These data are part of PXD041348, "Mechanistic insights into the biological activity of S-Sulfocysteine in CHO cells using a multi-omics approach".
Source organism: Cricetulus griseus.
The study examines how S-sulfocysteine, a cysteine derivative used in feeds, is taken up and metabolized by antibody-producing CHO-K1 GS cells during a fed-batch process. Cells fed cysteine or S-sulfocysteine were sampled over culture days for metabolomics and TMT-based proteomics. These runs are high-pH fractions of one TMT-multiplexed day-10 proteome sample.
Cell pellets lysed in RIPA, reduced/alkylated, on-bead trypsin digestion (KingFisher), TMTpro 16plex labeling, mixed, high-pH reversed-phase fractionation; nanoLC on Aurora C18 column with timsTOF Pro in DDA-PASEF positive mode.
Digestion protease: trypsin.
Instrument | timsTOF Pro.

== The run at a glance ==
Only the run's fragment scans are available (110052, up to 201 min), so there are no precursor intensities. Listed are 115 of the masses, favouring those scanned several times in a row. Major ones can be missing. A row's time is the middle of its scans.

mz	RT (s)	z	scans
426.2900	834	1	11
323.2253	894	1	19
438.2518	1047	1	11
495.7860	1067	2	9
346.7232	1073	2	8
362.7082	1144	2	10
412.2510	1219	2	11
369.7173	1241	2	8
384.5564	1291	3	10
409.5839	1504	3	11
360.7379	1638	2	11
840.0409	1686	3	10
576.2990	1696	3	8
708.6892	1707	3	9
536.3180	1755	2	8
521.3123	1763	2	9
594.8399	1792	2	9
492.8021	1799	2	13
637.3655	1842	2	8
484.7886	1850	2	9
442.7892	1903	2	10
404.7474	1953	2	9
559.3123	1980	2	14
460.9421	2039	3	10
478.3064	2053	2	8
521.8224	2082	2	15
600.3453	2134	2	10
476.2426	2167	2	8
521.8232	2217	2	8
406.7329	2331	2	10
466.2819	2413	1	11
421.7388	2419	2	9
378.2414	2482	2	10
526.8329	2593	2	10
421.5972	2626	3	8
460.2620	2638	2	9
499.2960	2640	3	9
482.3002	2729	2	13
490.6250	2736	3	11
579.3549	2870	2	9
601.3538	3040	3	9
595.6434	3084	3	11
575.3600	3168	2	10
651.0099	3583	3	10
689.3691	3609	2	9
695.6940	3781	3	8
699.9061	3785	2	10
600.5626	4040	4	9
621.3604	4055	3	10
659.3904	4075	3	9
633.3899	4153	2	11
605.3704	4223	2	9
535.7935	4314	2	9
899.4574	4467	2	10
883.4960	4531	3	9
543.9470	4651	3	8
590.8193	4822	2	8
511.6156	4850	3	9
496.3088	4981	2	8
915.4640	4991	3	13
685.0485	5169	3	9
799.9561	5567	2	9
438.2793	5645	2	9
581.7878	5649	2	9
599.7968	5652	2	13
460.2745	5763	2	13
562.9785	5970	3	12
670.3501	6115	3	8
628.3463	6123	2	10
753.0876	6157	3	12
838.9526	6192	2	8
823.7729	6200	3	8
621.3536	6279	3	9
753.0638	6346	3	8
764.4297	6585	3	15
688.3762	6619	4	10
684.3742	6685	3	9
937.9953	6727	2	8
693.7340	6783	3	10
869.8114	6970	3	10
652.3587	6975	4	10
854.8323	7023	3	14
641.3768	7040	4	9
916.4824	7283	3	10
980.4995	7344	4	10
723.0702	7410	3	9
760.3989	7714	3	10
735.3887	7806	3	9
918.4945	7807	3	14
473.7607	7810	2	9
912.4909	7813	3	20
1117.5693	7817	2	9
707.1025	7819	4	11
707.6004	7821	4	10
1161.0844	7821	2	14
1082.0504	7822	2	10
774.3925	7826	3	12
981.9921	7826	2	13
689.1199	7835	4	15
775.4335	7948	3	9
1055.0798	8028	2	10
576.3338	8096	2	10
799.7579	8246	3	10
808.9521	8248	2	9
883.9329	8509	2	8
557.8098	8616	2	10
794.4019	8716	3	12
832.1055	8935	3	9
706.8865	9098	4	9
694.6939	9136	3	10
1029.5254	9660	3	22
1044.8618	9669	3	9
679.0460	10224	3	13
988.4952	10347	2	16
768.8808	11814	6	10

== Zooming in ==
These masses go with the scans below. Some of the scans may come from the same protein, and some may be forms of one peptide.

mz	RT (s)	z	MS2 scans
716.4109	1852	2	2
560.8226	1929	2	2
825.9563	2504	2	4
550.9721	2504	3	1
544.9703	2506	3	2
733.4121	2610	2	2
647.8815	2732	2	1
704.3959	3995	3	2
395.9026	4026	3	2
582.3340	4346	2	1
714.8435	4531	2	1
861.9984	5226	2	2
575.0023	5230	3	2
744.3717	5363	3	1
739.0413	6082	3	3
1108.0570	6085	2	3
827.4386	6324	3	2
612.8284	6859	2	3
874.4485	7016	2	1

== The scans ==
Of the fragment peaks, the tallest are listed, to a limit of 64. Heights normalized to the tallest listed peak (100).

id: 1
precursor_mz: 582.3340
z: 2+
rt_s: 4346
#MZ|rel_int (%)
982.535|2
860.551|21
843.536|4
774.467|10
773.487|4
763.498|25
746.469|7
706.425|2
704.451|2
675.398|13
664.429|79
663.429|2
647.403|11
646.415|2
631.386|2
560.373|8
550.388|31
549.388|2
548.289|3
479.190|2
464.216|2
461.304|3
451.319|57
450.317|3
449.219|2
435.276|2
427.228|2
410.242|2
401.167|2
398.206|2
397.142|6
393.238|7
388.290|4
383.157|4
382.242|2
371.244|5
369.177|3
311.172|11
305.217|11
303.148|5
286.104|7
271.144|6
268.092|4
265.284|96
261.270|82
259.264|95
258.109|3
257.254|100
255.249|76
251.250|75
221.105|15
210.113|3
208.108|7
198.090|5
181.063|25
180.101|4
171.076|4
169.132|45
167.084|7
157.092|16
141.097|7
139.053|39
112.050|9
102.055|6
Top candidate: [Acetyl]-SSSPVNVK[TMTpro]
Match confidence: firm
Source protein: Heterogeneous nuclear ribonucleoprotein U (Hnrnpu, A0A8C2MNN1)
Marked peaks: 451.319: y1+, 550.388: y2+, 664.429: y3+, 763.498: y4+, 860.551: y5+, 401.167: b4+, 646.415: y3-H2O+, 647.403: y3-NH3+, 746.469: y4-NH3+, 286.104: b3-H2O+, 383.157: b4-H2O+, 102.055: a1+, 311.172: internal PVN, 398.206: internal SPVN, 410.242: internal PVNV

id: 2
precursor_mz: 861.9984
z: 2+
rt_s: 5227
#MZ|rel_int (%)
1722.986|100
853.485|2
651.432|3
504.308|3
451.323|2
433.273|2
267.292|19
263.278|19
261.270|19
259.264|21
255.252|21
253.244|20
Top candidate: [TMTpro]-QAPDNEISIK[TMTpro]
Match confidence: good
Source protein: Cell growth-regulating nucleolar protein (Lyar, G3GWE6)
Marked peaks: 451.323: y1+, 651.432: y3+, 433.273: b1+, 504.308: b2+, 853.485: parent-NH3++, 1722.986: parent+

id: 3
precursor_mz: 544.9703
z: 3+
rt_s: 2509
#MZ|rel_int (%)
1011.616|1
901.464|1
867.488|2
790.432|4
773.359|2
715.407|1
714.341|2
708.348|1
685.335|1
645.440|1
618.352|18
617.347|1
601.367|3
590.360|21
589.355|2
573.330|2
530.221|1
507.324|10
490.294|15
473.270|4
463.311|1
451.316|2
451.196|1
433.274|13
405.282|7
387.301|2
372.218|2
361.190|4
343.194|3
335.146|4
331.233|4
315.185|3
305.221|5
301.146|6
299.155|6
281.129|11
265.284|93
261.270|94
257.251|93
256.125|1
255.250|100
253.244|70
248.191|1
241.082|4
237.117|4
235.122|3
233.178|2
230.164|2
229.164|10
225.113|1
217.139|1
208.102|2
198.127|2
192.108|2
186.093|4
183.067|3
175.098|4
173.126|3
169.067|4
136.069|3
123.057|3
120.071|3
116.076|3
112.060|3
Top candidate: [TMTpro]-QGQPQAGGD[Dehydrated]GK[TMTpro]
Match confidence: speculative
Source protein: Heterogeneous nuclear ribonucleoprotein U (Hnrnpu, A0A8C2MNN1), if the peptide is right
Marked peaks: 451.316: y1+, 790.432: y6+, 433.274: b1+, 490.294: b2+, 618.352: b3+, 715.407: b4+, 901.464: y7-NH3+, 473.270: b2-NH3+, 405.282: a1+, 590.360: a3+

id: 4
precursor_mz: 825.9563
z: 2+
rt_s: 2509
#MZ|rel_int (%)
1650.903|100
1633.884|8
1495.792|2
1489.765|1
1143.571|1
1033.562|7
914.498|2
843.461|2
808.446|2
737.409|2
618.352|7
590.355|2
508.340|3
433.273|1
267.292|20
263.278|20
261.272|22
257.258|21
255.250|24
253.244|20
Top candidate: [TMTpro]-QGQPQAGGDGK[TMTpro]
Match confidence: good
Source protein: Heterogeneous nuclear ribonucleoprotein U (Hnrnpu, A0A8C2MNN1)
Marked peaks: 508.340: y2+, 737.409: y5+, 808.446: y6+, 1033.562: y8+, 433.273: b1+, 618.352: b3+, 843.461: b5+, 914.498: b6+, 1143.571: b9+, 590.355: a3+, 1650.903: parent+

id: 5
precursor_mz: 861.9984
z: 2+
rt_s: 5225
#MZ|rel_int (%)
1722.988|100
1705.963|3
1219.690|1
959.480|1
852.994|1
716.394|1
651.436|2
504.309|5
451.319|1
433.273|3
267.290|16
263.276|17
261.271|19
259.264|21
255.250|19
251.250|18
The same precursor as scan 2 and at about the same time. Shared peaks include that scan's b1+, b2+, y1+ and y3+.
Top candidate: [TMTpro]-QAPDNEISIK[TMTpro]
Match confidence: good
Source protein: Cell growth-regulating nucleolar protein (Lyar, G3GWE6)
Marked peaks: 451.319: y1+, 651.436: y3+, 1219.690: y8+, 433.273: b1+, 504.309: b2+, 716.394: b4+, 959.480: b6+, 852.994: parent-H2O++, 1722.988: parent+

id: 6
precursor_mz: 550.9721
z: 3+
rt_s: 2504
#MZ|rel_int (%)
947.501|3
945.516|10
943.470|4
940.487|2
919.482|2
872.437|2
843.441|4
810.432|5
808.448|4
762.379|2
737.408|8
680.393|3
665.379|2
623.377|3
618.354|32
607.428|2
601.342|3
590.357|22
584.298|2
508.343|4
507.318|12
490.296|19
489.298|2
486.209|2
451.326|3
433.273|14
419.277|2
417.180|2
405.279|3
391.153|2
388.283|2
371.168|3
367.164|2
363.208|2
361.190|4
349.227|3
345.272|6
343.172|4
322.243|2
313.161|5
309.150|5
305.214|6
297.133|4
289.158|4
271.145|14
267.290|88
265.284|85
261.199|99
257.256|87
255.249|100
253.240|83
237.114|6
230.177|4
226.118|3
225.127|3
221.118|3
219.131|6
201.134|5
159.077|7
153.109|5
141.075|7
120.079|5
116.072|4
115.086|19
The same neutral mass as scan 4, at another charge and at about the same time. The peaks in common include scan 4's b1+, b3+, y2+, y5+ and y6+.
Top candidate: [TMTpro]-QGQPQAGGDGK[TMTpro]
Match confidence: good
Source protein: Heterogeneous nuclear ribonucleoprotein U (Hnrnpu, A0A8C2MNN1)
Marked peaks: 451.326: y1+, 508.343: y2+, 623.377: y3+, 680.393: y4+, 737.408: y5+, 808.448: y6+, 433.273: b1+, 490.296: b2+, 618.354: b3+, 919.482: y7-NH3+, 405.279: a1+, 590.357: a3+, 305.214: intact tag

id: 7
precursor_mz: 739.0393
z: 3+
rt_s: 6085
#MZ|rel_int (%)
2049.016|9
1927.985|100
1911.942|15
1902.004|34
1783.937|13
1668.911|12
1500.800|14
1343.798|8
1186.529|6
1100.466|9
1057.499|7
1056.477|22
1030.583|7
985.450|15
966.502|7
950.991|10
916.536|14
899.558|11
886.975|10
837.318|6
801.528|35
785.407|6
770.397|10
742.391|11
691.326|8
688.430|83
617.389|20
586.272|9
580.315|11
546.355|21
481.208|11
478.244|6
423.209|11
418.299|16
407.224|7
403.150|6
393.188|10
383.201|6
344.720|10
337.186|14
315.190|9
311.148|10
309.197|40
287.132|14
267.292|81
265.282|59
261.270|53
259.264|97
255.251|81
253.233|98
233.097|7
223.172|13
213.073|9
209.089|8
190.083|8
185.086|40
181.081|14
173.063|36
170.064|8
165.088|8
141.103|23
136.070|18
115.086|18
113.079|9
Top candidate: [TMTpro]-LQAALDNEAGGRPAMEPGN
Match confidence: firm
Source protein: Heterogeneous nuclear ribonucleoprotein U (Hnrnpu, A0A8C2MNN1)
Marked peaks: 190.083: y2+, 287.132: y3+, 985.450: y10+, 1056.477: y11+, 418.299: b1+, 546.355: b2+, 617.389: b3+, 688.430: b4+, 801.528: b5+, 916.536: b6+, 1030.583: b7+, 1500.800: b12+, 1668.911: b14+, 742.391: b12-NH3++, 1911.942: b16-NH3+

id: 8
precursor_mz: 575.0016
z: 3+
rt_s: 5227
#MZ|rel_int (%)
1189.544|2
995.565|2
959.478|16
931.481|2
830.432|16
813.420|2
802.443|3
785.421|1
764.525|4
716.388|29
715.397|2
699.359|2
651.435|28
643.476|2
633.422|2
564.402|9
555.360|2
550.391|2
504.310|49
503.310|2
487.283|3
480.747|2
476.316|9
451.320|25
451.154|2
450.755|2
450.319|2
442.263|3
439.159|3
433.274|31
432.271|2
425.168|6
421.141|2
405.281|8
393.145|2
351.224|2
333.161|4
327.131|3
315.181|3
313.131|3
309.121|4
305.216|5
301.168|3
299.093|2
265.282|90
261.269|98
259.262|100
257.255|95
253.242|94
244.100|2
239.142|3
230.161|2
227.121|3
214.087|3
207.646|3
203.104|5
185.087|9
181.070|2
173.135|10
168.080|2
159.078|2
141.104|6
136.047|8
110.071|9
Same neutral mass as scan 2, in a different charge state and at about the same time. Recurring here: that scan's b1+, b2+, y1+ and y3+.
Top candidate: [TMTpro]-QAPDNEISIK[TMTpro]
Match confidence: firm
Source protein: Cell growth-regulating nucleolar protein (Lyar, G3GWE6)
Marked peaks: 451.320: y1+, 564.402: y2+, 651.435: y3+, 764.525: y4+, 433.274: b1+, 504.310: b2+, 716.388: b4+, 830.432: b5+, 959.478: b6+, 633.422: y3-H2O+, 487.283: b2-NH3+, 699.359: b4-NH3+, 405.281: a1+, 476.316: a2+, 802.443: a5+, 931.481: a6+, 327.131: internal PDN, 305.216: intact tag

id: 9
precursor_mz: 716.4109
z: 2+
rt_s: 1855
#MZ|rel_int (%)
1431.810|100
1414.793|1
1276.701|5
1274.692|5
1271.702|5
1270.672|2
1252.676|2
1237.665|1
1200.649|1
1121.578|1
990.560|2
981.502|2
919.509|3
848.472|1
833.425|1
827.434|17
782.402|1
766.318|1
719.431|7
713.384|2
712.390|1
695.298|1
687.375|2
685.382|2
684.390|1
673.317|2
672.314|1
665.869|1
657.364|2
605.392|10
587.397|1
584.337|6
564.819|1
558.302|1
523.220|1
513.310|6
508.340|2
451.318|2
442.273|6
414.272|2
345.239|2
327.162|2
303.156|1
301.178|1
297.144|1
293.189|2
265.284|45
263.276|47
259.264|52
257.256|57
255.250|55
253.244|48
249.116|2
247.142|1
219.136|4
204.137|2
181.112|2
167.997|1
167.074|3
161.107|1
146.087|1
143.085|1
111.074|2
Top candidate: [TMTpro]-HAAENPGK[TMTpro]
Match confidence: good
Source protein: Heterogeneous nuclear ribonucleoprotein U (Hnrnpu, A0A8C2MNN1)
Marked peaks: 451.318: y1+, 508.340: y2+, 605.392: y3+, 719.431: y4+, 848.472: y5+, 919.509: y6+, 990.560: y7+, 442.273: b1+, 513.310: b2+, 584.337: b3+, 713.384: b4+, 827.434: b5+, 981.502: b7+, 414.272: a1+, 1431.810: parent+

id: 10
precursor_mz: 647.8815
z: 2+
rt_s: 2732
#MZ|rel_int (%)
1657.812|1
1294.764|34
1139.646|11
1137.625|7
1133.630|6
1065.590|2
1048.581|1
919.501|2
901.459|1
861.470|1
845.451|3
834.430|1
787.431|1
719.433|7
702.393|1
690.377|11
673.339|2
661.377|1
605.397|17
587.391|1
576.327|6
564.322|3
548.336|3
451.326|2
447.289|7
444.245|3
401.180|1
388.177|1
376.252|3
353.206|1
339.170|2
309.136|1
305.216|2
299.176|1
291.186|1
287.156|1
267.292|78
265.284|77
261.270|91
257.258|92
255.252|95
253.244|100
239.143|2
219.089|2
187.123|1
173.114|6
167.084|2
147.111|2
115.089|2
Relative to scan 9, the neutral mass is about 137.06 Da lighter. Shared peaks include that scan's y1+, y3+, y4+ and y6+. Moved by the same mass: that scan's b2+ to 376.252 (b1+ here), b3+ to 447.289 (b2+ here), b4+ to 576.327 (b3+ here), b5+ to 690.377 (b4+ here).
Top candidate: [TMTpro]-AAENPGK[TMTpro]
Match confidence: good
Source protein: Heterogeneous nuclear ribonucleoprotein U (Hnrnpu, A0A8C2MNN1)
Marked peaks: 451.326: y1+, 605.397: y3+, 719.433: y4+, 919.501: y6+, 376.252: b1+, 447.289: b2+, 576.327: b3+, 690.377: b4+, 787.431: b5+, 673.339: b4-NH3+, 548.336: a3+, 1294.764: parent+, 305.216: intact tag

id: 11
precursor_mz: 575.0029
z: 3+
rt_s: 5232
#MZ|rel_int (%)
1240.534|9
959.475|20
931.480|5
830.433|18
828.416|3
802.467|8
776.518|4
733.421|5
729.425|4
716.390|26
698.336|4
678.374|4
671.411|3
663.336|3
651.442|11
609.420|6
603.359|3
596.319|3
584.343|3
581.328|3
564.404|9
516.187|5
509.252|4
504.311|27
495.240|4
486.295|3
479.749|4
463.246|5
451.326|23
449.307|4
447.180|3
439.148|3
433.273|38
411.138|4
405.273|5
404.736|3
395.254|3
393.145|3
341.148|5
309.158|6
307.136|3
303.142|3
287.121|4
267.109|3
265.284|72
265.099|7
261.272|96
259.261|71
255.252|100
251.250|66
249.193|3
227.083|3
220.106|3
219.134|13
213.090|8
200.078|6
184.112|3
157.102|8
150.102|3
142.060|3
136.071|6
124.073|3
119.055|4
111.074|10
The same precursor as scan 8 and at about the same time. Shared peaks include that scan's b1+, b2+, b4+, b5+, b6+, y2+ and y3+.
Top candidate: [TMTpro]-QAPDNEISIK[TMTpro]
Match confidence: firm
Source protein: Cell growth-regulating nucleolar protein (Lyar, G3GWE6)
Marked peaks: 564.404: y2+, 651.442: y3+, 433.273: b1+, 504.311: b2+, 716.390: b4+, 830.433: b5+, 959.475: b6+, 486.295: b2-H2O+, 931.480: a6+

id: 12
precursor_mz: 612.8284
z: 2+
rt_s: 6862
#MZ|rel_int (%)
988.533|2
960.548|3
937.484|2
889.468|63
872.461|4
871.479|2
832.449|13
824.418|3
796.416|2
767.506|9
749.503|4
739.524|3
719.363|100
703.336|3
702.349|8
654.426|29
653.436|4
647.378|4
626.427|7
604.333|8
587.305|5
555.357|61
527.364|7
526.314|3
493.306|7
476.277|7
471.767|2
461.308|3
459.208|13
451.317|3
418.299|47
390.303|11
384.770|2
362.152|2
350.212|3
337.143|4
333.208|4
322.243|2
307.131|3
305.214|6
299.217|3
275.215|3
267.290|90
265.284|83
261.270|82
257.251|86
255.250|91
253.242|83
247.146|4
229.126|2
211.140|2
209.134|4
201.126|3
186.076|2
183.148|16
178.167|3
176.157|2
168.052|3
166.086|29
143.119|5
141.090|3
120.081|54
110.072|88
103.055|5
Top candidate: [TMTpro]-NGQDLGVAF
Match confidence: firm
Source protein: Heterogeneous nuclear ribonucleoprotein U (Hnrnpu, A0A8C2MNN1)
Marked peaks: 166.086: y1+, 476.277: b2+, 604.333: b3+, 719.363: b4+, 832.449: b5+, 889.468: b6+, 988.533: b7+, 587.305: b3-NH3+, 960.548: a7+, 120.081: Imm-F, 305.214: intact tag

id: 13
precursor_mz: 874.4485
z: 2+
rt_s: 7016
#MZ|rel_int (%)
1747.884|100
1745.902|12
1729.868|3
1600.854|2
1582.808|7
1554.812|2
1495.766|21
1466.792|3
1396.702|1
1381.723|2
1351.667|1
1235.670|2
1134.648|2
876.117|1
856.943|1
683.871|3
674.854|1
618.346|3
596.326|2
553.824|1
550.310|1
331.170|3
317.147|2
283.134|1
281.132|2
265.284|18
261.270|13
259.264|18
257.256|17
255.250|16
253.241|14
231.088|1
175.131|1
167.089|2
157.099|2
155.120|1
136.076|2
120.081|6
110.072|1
Top candidate: [TMTpro]-DRLSASSLTMESF
Match confidence: tentative
Source protein: Heterogeneous nuclear ribonucleoprotein U (Hnrnpu, A0A8C2MNN1), if the peptide is right
Marked peaks: 1134.648: b8+, 1235.670: b9+, 618.346: b9++, 683.871: b10++, 1495.766: b11+, 1582.808: b12+, 674.854: b10-H2O++, 1554.812: a12+, 1747.884: parent+, 120.081: Imm-F

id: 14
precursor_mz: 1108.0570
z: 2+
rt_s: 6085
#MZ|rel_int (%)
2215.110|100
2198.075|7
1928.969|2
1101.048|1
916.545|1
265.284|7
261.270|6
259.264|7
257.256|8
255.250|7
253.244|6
Top candidate: [TMTpro]-LQAALDNEAGGRPAMEPGN
Match confidence: tentative
Source protein: Heterogeneous nuclear ribonucleoprotein U (Hnrnpu, A0A8C2MNN1), if the peptide is right
Marked peaks: 916.545: b6+, 1928.969: b16+, 2215.110: parent+

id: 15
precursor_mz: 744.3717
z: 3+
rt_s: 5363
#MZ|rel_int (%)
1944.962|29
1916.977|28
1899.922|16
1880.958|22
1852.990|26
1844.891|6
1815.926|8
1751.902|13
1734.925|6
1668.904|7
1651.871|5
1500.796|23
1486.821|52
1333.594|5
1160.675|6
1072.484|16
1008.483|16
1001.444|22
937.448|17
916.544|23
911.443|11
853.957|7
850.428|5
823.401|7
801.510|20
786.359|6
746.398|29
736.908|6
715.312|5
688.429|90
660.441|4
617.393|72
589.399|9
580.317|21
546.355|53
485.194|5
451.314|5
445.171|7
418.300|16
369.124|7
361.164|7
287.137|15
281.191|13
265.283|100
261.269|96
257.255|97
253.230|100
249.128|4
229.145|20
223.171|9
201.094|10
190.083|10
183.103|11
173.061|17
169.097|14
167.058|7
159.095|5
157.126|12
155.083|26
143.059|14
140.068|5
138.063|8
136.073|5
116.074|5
Relative to scan 7, the neutral mass is about 16.00 Da heavier. Recurring here: scan 7's b3+, b4+, b5+, b6+, b12+, b14+, y2+ and y3+. Shifted by that mass: scan 7's y10+ to 1001.444, y11+ to 1072.484.
Top candidate: [TMTpro]-LQAALDNEAGGRPAM[Oxidation]EPGN
Match confidence: good
Source protein: Heterogeneous nuclear ribonucleoprotein U (Hnrnpu, A0A8C2MNN1)
Marked peaks: 190.083: y2+, 287.137: y3+, 1001.444: y10+, 1072.484: y11+, 418.300: b1+, 546.355: b2+, 617.393: b3+, 688.429: b4+, 801.510: b5+, 916.544: b6+, 1500.796: b12+, 1668.904: b14+, 1815.926: b15+, 1944.962: b16+, 823.401: y8-CH4SO+, 937.448: y10-CH4SO+, 1008.483: y11-CH4SO+, 1651.871: b14-NH3+, 589.399: a3+, 1916.977: a16+, 445.171: internal PAM[Oxidation]E

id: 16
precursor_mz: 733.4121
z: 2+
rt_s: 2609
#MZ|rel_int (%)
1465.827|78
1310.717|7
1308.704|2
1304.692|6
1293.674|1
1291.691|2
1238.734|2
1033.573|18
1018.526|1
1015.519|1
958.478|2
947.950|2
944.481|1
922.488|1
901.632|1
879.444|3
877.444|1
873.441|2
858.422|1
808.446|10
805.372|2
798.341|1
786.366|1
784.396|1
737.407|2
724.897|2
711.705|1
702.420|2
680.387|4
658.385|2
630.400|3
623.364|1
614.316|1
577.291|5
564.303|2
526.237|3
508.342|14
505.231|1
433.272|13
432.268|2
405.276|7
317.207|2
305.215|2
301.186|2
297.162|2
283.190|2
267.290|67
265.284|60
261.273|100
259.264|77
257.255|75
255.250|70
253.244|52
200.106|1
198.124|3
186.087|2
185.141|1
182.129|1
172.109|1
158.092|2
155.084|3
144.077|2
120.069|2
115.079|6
Against scan 6, this peptide measures about 185.08 Da lighter. Recurring here: that scan's b1+, y2+, y3+, y4+, y5+ and y6+.
Top candidate: [TMTpro]-QPQAGGDGK[TMTpro]
Match confidence: good
Source protein: Heterogeneous nuclear ribonucleoprotein U (Hnrnpu, A0A8C2MNN1)
Marked peaks: 508.342: y2+, 623.364: y3+, 680.387: y4+, 737.407: y5+, 808.446: y6+, 1033.573: y8+, 433.272: b1+, 658.385: b3+, 958.478: b7+, 1015.519: b8+, 405.276: a1+, 630.400: a3+, 724.897: parent-NH3++, 1465.827: parent+, 305.215: intact tag

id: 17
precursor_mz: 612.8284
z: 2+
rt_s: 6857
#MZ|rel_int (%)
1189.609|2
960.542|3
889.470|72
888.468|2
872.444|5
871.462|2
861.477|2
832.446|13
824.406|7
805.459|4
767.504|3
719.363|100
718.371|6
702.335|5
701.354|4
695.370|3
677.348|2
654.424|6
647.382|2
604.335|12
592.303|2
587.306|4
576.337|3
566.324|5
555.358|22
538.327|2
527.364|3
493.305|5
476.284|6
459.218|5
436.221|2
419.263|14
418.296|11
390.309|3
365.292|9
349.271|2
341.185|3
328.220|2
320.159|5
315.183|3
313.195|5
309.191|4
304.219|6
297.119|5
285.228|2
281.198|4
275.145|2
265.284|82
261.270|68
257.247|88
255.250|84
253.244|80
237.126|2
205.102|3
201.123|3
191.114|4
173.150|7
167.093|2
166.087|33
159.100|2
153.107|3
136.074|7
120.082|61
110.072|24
Same precursor as scan 12 and at about the same time. Shared peaks include scan 12's b2+, b3+, b4+, b5+, b6+ and y1+.
Top candidate: [TMTpro]-NGQDLGVAF
Match confidence: firm
Source protein: Heterogeneous nuclear ribonucleoprotein U (Hnrnpu, A0A8C2MNN1)
Marked peaks: 166.087: y1+, 237.126: y2+, 419.263: b1+, 476.284: b2+, 604.335: b3+, 719.363: b4+, 832.446: b5+, 889.470: b6+, 587.306: b3-NH3+, 701.354: b4-H2O+, 702.335: b4-NH3+, 871.462: b6-H2O+, 872.444: b6-NH3+, 576.337: a3+, 861.477: a6+, 120.082: Imm-F

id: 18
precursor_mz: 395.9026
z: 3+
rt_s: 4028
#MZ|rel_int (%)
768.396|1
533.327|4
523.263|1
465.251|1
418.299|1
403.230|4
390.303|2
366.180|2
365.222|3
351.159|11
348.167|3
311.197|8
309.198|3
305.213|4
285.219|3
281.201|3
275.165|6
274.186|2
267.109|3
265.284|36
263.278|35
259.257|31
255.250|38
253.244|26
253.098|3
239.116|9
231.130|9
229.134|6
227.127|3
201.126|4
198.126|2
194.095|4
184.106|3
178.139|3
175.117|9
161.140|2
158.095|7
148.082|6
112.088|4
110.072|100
Top candidate: [TMTpro]-IDIHEVR
Match confidence: tentative
Source protein: Heterogeneous nuclear ribonucleoprotein U (Hnrnpu, A0A8C2MNN1), if the peptide is right
Marked peaks: 175.117: y1+, 274.186: y2+, 403.230: y3+, 768.396: y6+, 418.299: b1+, 533.327: b2+, 158.095: y1-NH3+, 523.263: y4-NH3+, 390.303: a1+, 110.072: Imm-H, 112.088: Imm-R-NH3, 305.213: intact tag

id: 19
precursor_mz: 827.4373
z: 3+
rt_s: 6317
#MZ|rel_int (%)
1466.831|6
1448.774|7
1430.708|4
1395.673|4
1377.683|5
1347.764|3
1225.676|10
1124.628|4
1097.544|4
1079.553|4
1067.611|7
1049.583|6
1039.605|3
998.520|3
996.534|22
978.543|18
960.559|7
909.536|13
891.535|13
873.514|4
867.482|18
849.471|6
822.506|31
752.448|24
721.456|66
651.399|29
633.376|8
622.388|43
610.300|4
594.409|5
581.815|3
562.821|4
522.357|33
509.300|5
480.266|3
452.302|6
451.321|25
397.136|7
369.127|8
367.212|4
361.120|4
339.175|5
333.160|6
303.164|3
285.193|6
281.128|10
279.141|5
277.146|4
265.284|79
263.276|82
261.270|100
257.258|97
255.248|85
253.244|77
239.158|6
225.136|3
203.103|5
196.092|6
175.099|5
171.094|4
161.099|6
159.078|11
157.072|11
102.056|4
Top candidate: [TMTpro]-FGIVTSSAGTGTTEDTEAK[TMTpro]
Match confidence: firm
Source protein: SAP domain-containing ribonucleoprotein (Sarnp, A0A9J7J4F1)
Marked peaks: 451.321: y1+, 522.357: y2+, 651.399: y3+, 752.448: y4+, 867.482: y5+, 509.300: b2+, 622.388: b3+, 721.456: b4+, 822.506: b5+, 909.536: b6+, 1067.611: b8+, 1124.628: b9+, 1225.676: b10+, 849.471: y5-H2O+, 1079.553: y7-H2O+, 891.535: b6-H2O+, 1039.605: a8+, 102.056: Imm-E

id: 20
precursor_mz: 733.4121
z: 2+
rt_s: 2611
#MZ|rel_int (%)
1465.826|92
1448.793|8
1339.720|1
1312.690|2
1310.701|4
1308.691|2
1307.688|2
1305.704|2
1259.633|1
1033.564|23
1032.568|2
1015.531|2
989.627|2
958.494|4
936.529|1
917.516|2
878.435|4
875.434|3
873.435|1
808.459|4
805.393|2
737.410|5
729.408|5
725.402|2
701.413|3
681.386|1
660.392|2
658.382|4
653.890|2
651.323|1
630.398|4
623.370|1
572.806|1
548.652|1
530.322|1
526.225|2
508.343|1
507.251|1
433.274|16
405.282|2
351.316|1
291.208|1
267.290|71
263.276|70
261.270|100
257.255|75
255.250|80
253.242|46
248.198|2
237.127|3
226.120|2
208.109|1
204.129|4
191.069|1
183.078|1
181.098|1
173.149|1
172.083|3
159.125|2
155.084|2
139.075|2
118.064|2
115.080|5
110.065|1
Same precursor as scan 16 and at about the same time. Recurring here: scan 16's b3+, b7+, b8+, y2+, y3+, y5+, y6+ and y8+.
Top candidate: [TMTpro]-QPQAGGDGK[TMTpro]
Match confidence: fair
Source protein: Heterogeneous nuclear ribonucleoprotein U (Hnrnpu, A0A8C2MNN1), if the peptide is right
Marked peaks: 508.343: y2+, 623.370: y3+, 737.410: y5+, 808.459: y6+, 1033.564: y8+, 433.274: b1+, 530.322: b2+, 658.382: b3+, 729.408: b4+, 958.494: b7+, 1015.531: b8+, 405.282: a1+, 630.398: a3+, 1465.826: parent+

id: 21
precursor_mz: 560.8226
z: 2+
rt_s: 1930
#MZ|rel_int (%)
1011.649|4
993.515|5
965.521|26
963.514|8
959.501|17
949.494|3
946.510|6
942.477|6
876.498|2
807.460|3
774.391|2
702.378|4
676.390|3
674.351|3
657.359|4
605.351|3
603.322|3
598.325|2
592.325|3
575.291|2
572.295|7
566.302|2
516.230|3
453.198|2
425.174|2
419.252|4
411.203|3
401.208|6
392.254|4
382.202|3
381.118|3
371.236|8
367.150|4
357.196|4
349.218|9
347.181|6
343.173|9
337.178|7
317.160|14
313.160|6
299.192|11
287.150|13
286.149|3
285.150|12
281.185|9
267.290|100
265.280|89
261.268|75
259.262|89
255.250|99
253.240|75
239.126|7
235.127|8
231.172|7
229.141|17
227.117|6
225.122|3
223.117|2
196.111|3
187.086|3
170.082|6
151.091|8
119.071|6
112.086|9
Top candidate: [TMTpro]-NVSAAAQR
Match confidence: fair
Source protein: Heterogeneous nuclear ribonucleoprotein U (Hnrnpu, A0A8C2MNN1), if the peptide is right
Marked peaks: 603.322: y6+, 702.378: y7+, 419.252: b1+, 605.351: b3+, 676.390: b4+, 946.510: b7+, 286.149: y2-NH3+, 112.086: Imm-R-NH3

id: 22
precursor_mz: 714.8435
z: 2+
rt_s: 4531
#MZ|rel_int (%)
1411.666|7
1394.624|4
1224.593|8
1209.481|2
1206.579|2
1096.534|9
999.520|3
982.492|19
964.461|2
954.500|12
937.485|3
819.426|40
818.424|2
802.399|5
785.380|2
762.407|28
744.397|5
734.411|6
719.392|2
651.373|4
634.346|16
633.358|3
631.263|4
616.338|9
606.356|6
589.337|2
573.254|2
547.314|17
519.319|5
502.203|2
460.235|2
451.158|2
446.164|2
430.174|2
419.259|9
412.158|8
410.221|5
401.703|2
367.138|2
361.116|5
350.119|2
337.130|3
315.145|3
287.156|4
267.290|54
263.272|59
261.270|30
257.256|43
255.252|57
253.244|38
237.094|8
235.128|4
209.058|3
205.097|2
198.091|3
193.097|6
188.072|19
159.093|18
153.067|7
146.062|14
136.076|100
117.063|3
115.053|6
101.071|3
Top candidate: [TMTpro]-NQSQGYNQW
Match confidence: firm
Source protein: Heterogeneous nuclear ribonucleoprotein U (Hnrnpu, A0A8C2MNN1)
Marked peaks: 205.097: y1+, 419.259: b1+, 547.314: b2+, 634.346: b3+, 762.407: b4+, 819.426: b5+, 982.492: b6+, 1096.534: b7+, 1224.593: b8+, 315.145: y2-H2O+, 430.174: y3-NH3+, 616.338: b3-H2O+, 744.397: b4-H2O+, 802.399: b5-NH3+, 1206.579: b8-H2O+, 519.319: a2+, 606.356: a3+, 734.411: a4+, 954.500: a6+, 101.071: Imm-Q, 136.076: Imm-Y, 159.093: Imm-W

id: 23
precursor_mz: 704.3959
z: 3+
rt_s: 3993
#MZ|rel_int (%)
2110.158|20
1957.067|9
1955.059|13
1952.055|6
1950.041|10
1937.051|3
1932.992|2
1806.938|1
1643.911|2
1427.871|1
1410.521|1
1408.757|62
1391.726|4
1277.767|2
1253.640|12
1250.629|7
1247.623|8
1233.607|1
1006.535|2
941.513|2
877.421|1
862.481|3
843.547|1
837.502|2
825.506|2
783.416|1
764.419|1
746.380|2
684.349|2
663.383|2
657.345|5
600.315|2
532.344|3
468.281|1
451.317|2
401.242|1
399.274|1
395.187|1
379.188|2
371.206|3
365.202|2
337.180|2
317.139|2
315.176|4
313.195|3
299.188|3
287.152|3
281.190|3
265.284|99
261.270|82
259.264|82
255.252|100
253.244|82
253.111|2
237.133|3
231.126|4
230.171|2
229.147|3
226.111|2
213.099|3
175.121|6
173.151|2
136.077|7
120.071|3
Top candidate: [TMTpro]-YSEVESDNK[TMTpro]K[TMTpro]
Match confidence: good
Source protein: Cell growth-regulating nucleolar protein (Lyar, G3GWE6)
Marked peaks: 451.317: y1+, 1643.911: y9+, 468.281: b1+, 684.349: b3+, 783.416: b4+, 136.077: Imm-Y

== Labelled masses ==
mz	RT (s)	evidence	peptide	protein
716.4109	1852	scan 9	[TMTpro]-HAAENPGK[TMTpro]	Hnrnpu
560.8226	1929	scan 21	[TMTpro]-NVSAAAQR (uncertain)	Hnrnpu, if the peptide is right
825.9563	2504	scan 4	[TMTpro]-QGQPQAGGDGK[TMTpro]	Hnrnpu
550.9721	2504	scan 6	[TMTpro]-QGQPQAGGDGK[TMTpro]	Hnrnpu
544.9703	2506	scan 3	[TMTpro]-QGQPQAGGD[Dehydrated]GK[TMTpro] (only a guess)	Hnrnpu, if the peptide is right
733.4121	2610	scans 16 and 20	[TMTpro]-QPQAGGDGK[TMTpro]	Hnrnpu
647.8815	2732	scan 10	[TMTpro]-AAENPGK[TMTpro]	Hnrnpu
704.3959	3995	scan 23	[TMTpro]-YSEVESDNK[TMTpro]K[TMTpro]	Lyar
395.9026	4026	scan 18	[TMTpro]-IDIHEVR (uncertain)	Hnrnpu, if the peptide is right
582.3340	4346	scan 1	[Acetyl]-SSSPVNVK[TMTpro]	Hnrnpu
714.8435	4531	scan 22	[TMTpro]-NQSQGYNQW	Hnrnpu
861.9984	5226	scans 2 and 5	[TMTpro]-QAPDNEISIK[TMTpro]	Lyar
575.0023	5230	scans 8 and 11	[TMTpro]-QAPDNEISIK[TMTpro]	Lyar
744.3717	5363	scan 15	[TMTpro]-LQAALDNEAGGRPAM[Oxidation]EPGN	Hnrnpu
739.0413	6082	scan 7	[TMTpro]-LQAALDNEAGGRPAMEPGN	Hnrnpu
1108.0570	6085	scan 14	[TMTpro]-LQAALDNEAGGRPAMEPGN (uncertain)	Hnrnpu, if the peptide is right
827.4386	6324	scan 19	[TMTpro]-FGIVTSSAGTGTTEDTEAK[TMTpro]	Sarnp
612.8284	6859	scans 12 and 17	[TMTpro]-NGQDLGVAF	Hnrnpu
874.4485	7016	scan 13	[TMTpro]-DRLSASSLTMESF (uncertain)	Hnrnpu, if the peptide is right

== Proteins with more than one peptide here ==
- Scans 1, 4, 6, 7, 9, 10, 12, 15, 16, 17 and 22: 8 peptides of Heterogeneous nuclear ribonucleoprotein U (Hnrnpu, A0A8C2MNN1). These scans cover residues 2-9, 38-56, 198-208, 398-406, 491-498 and 770-778 of its 798 residues. Scans 3, 13, 14, 18, 20 and 21 may belong here too.
- Scans 2, 5, 8, 11 and 23: 2 peptides of Cell growth-regulating nucleolar protein (Lyar, G3GWE6). These scans cover residues 278-287 and 324-333 of its 382 residues.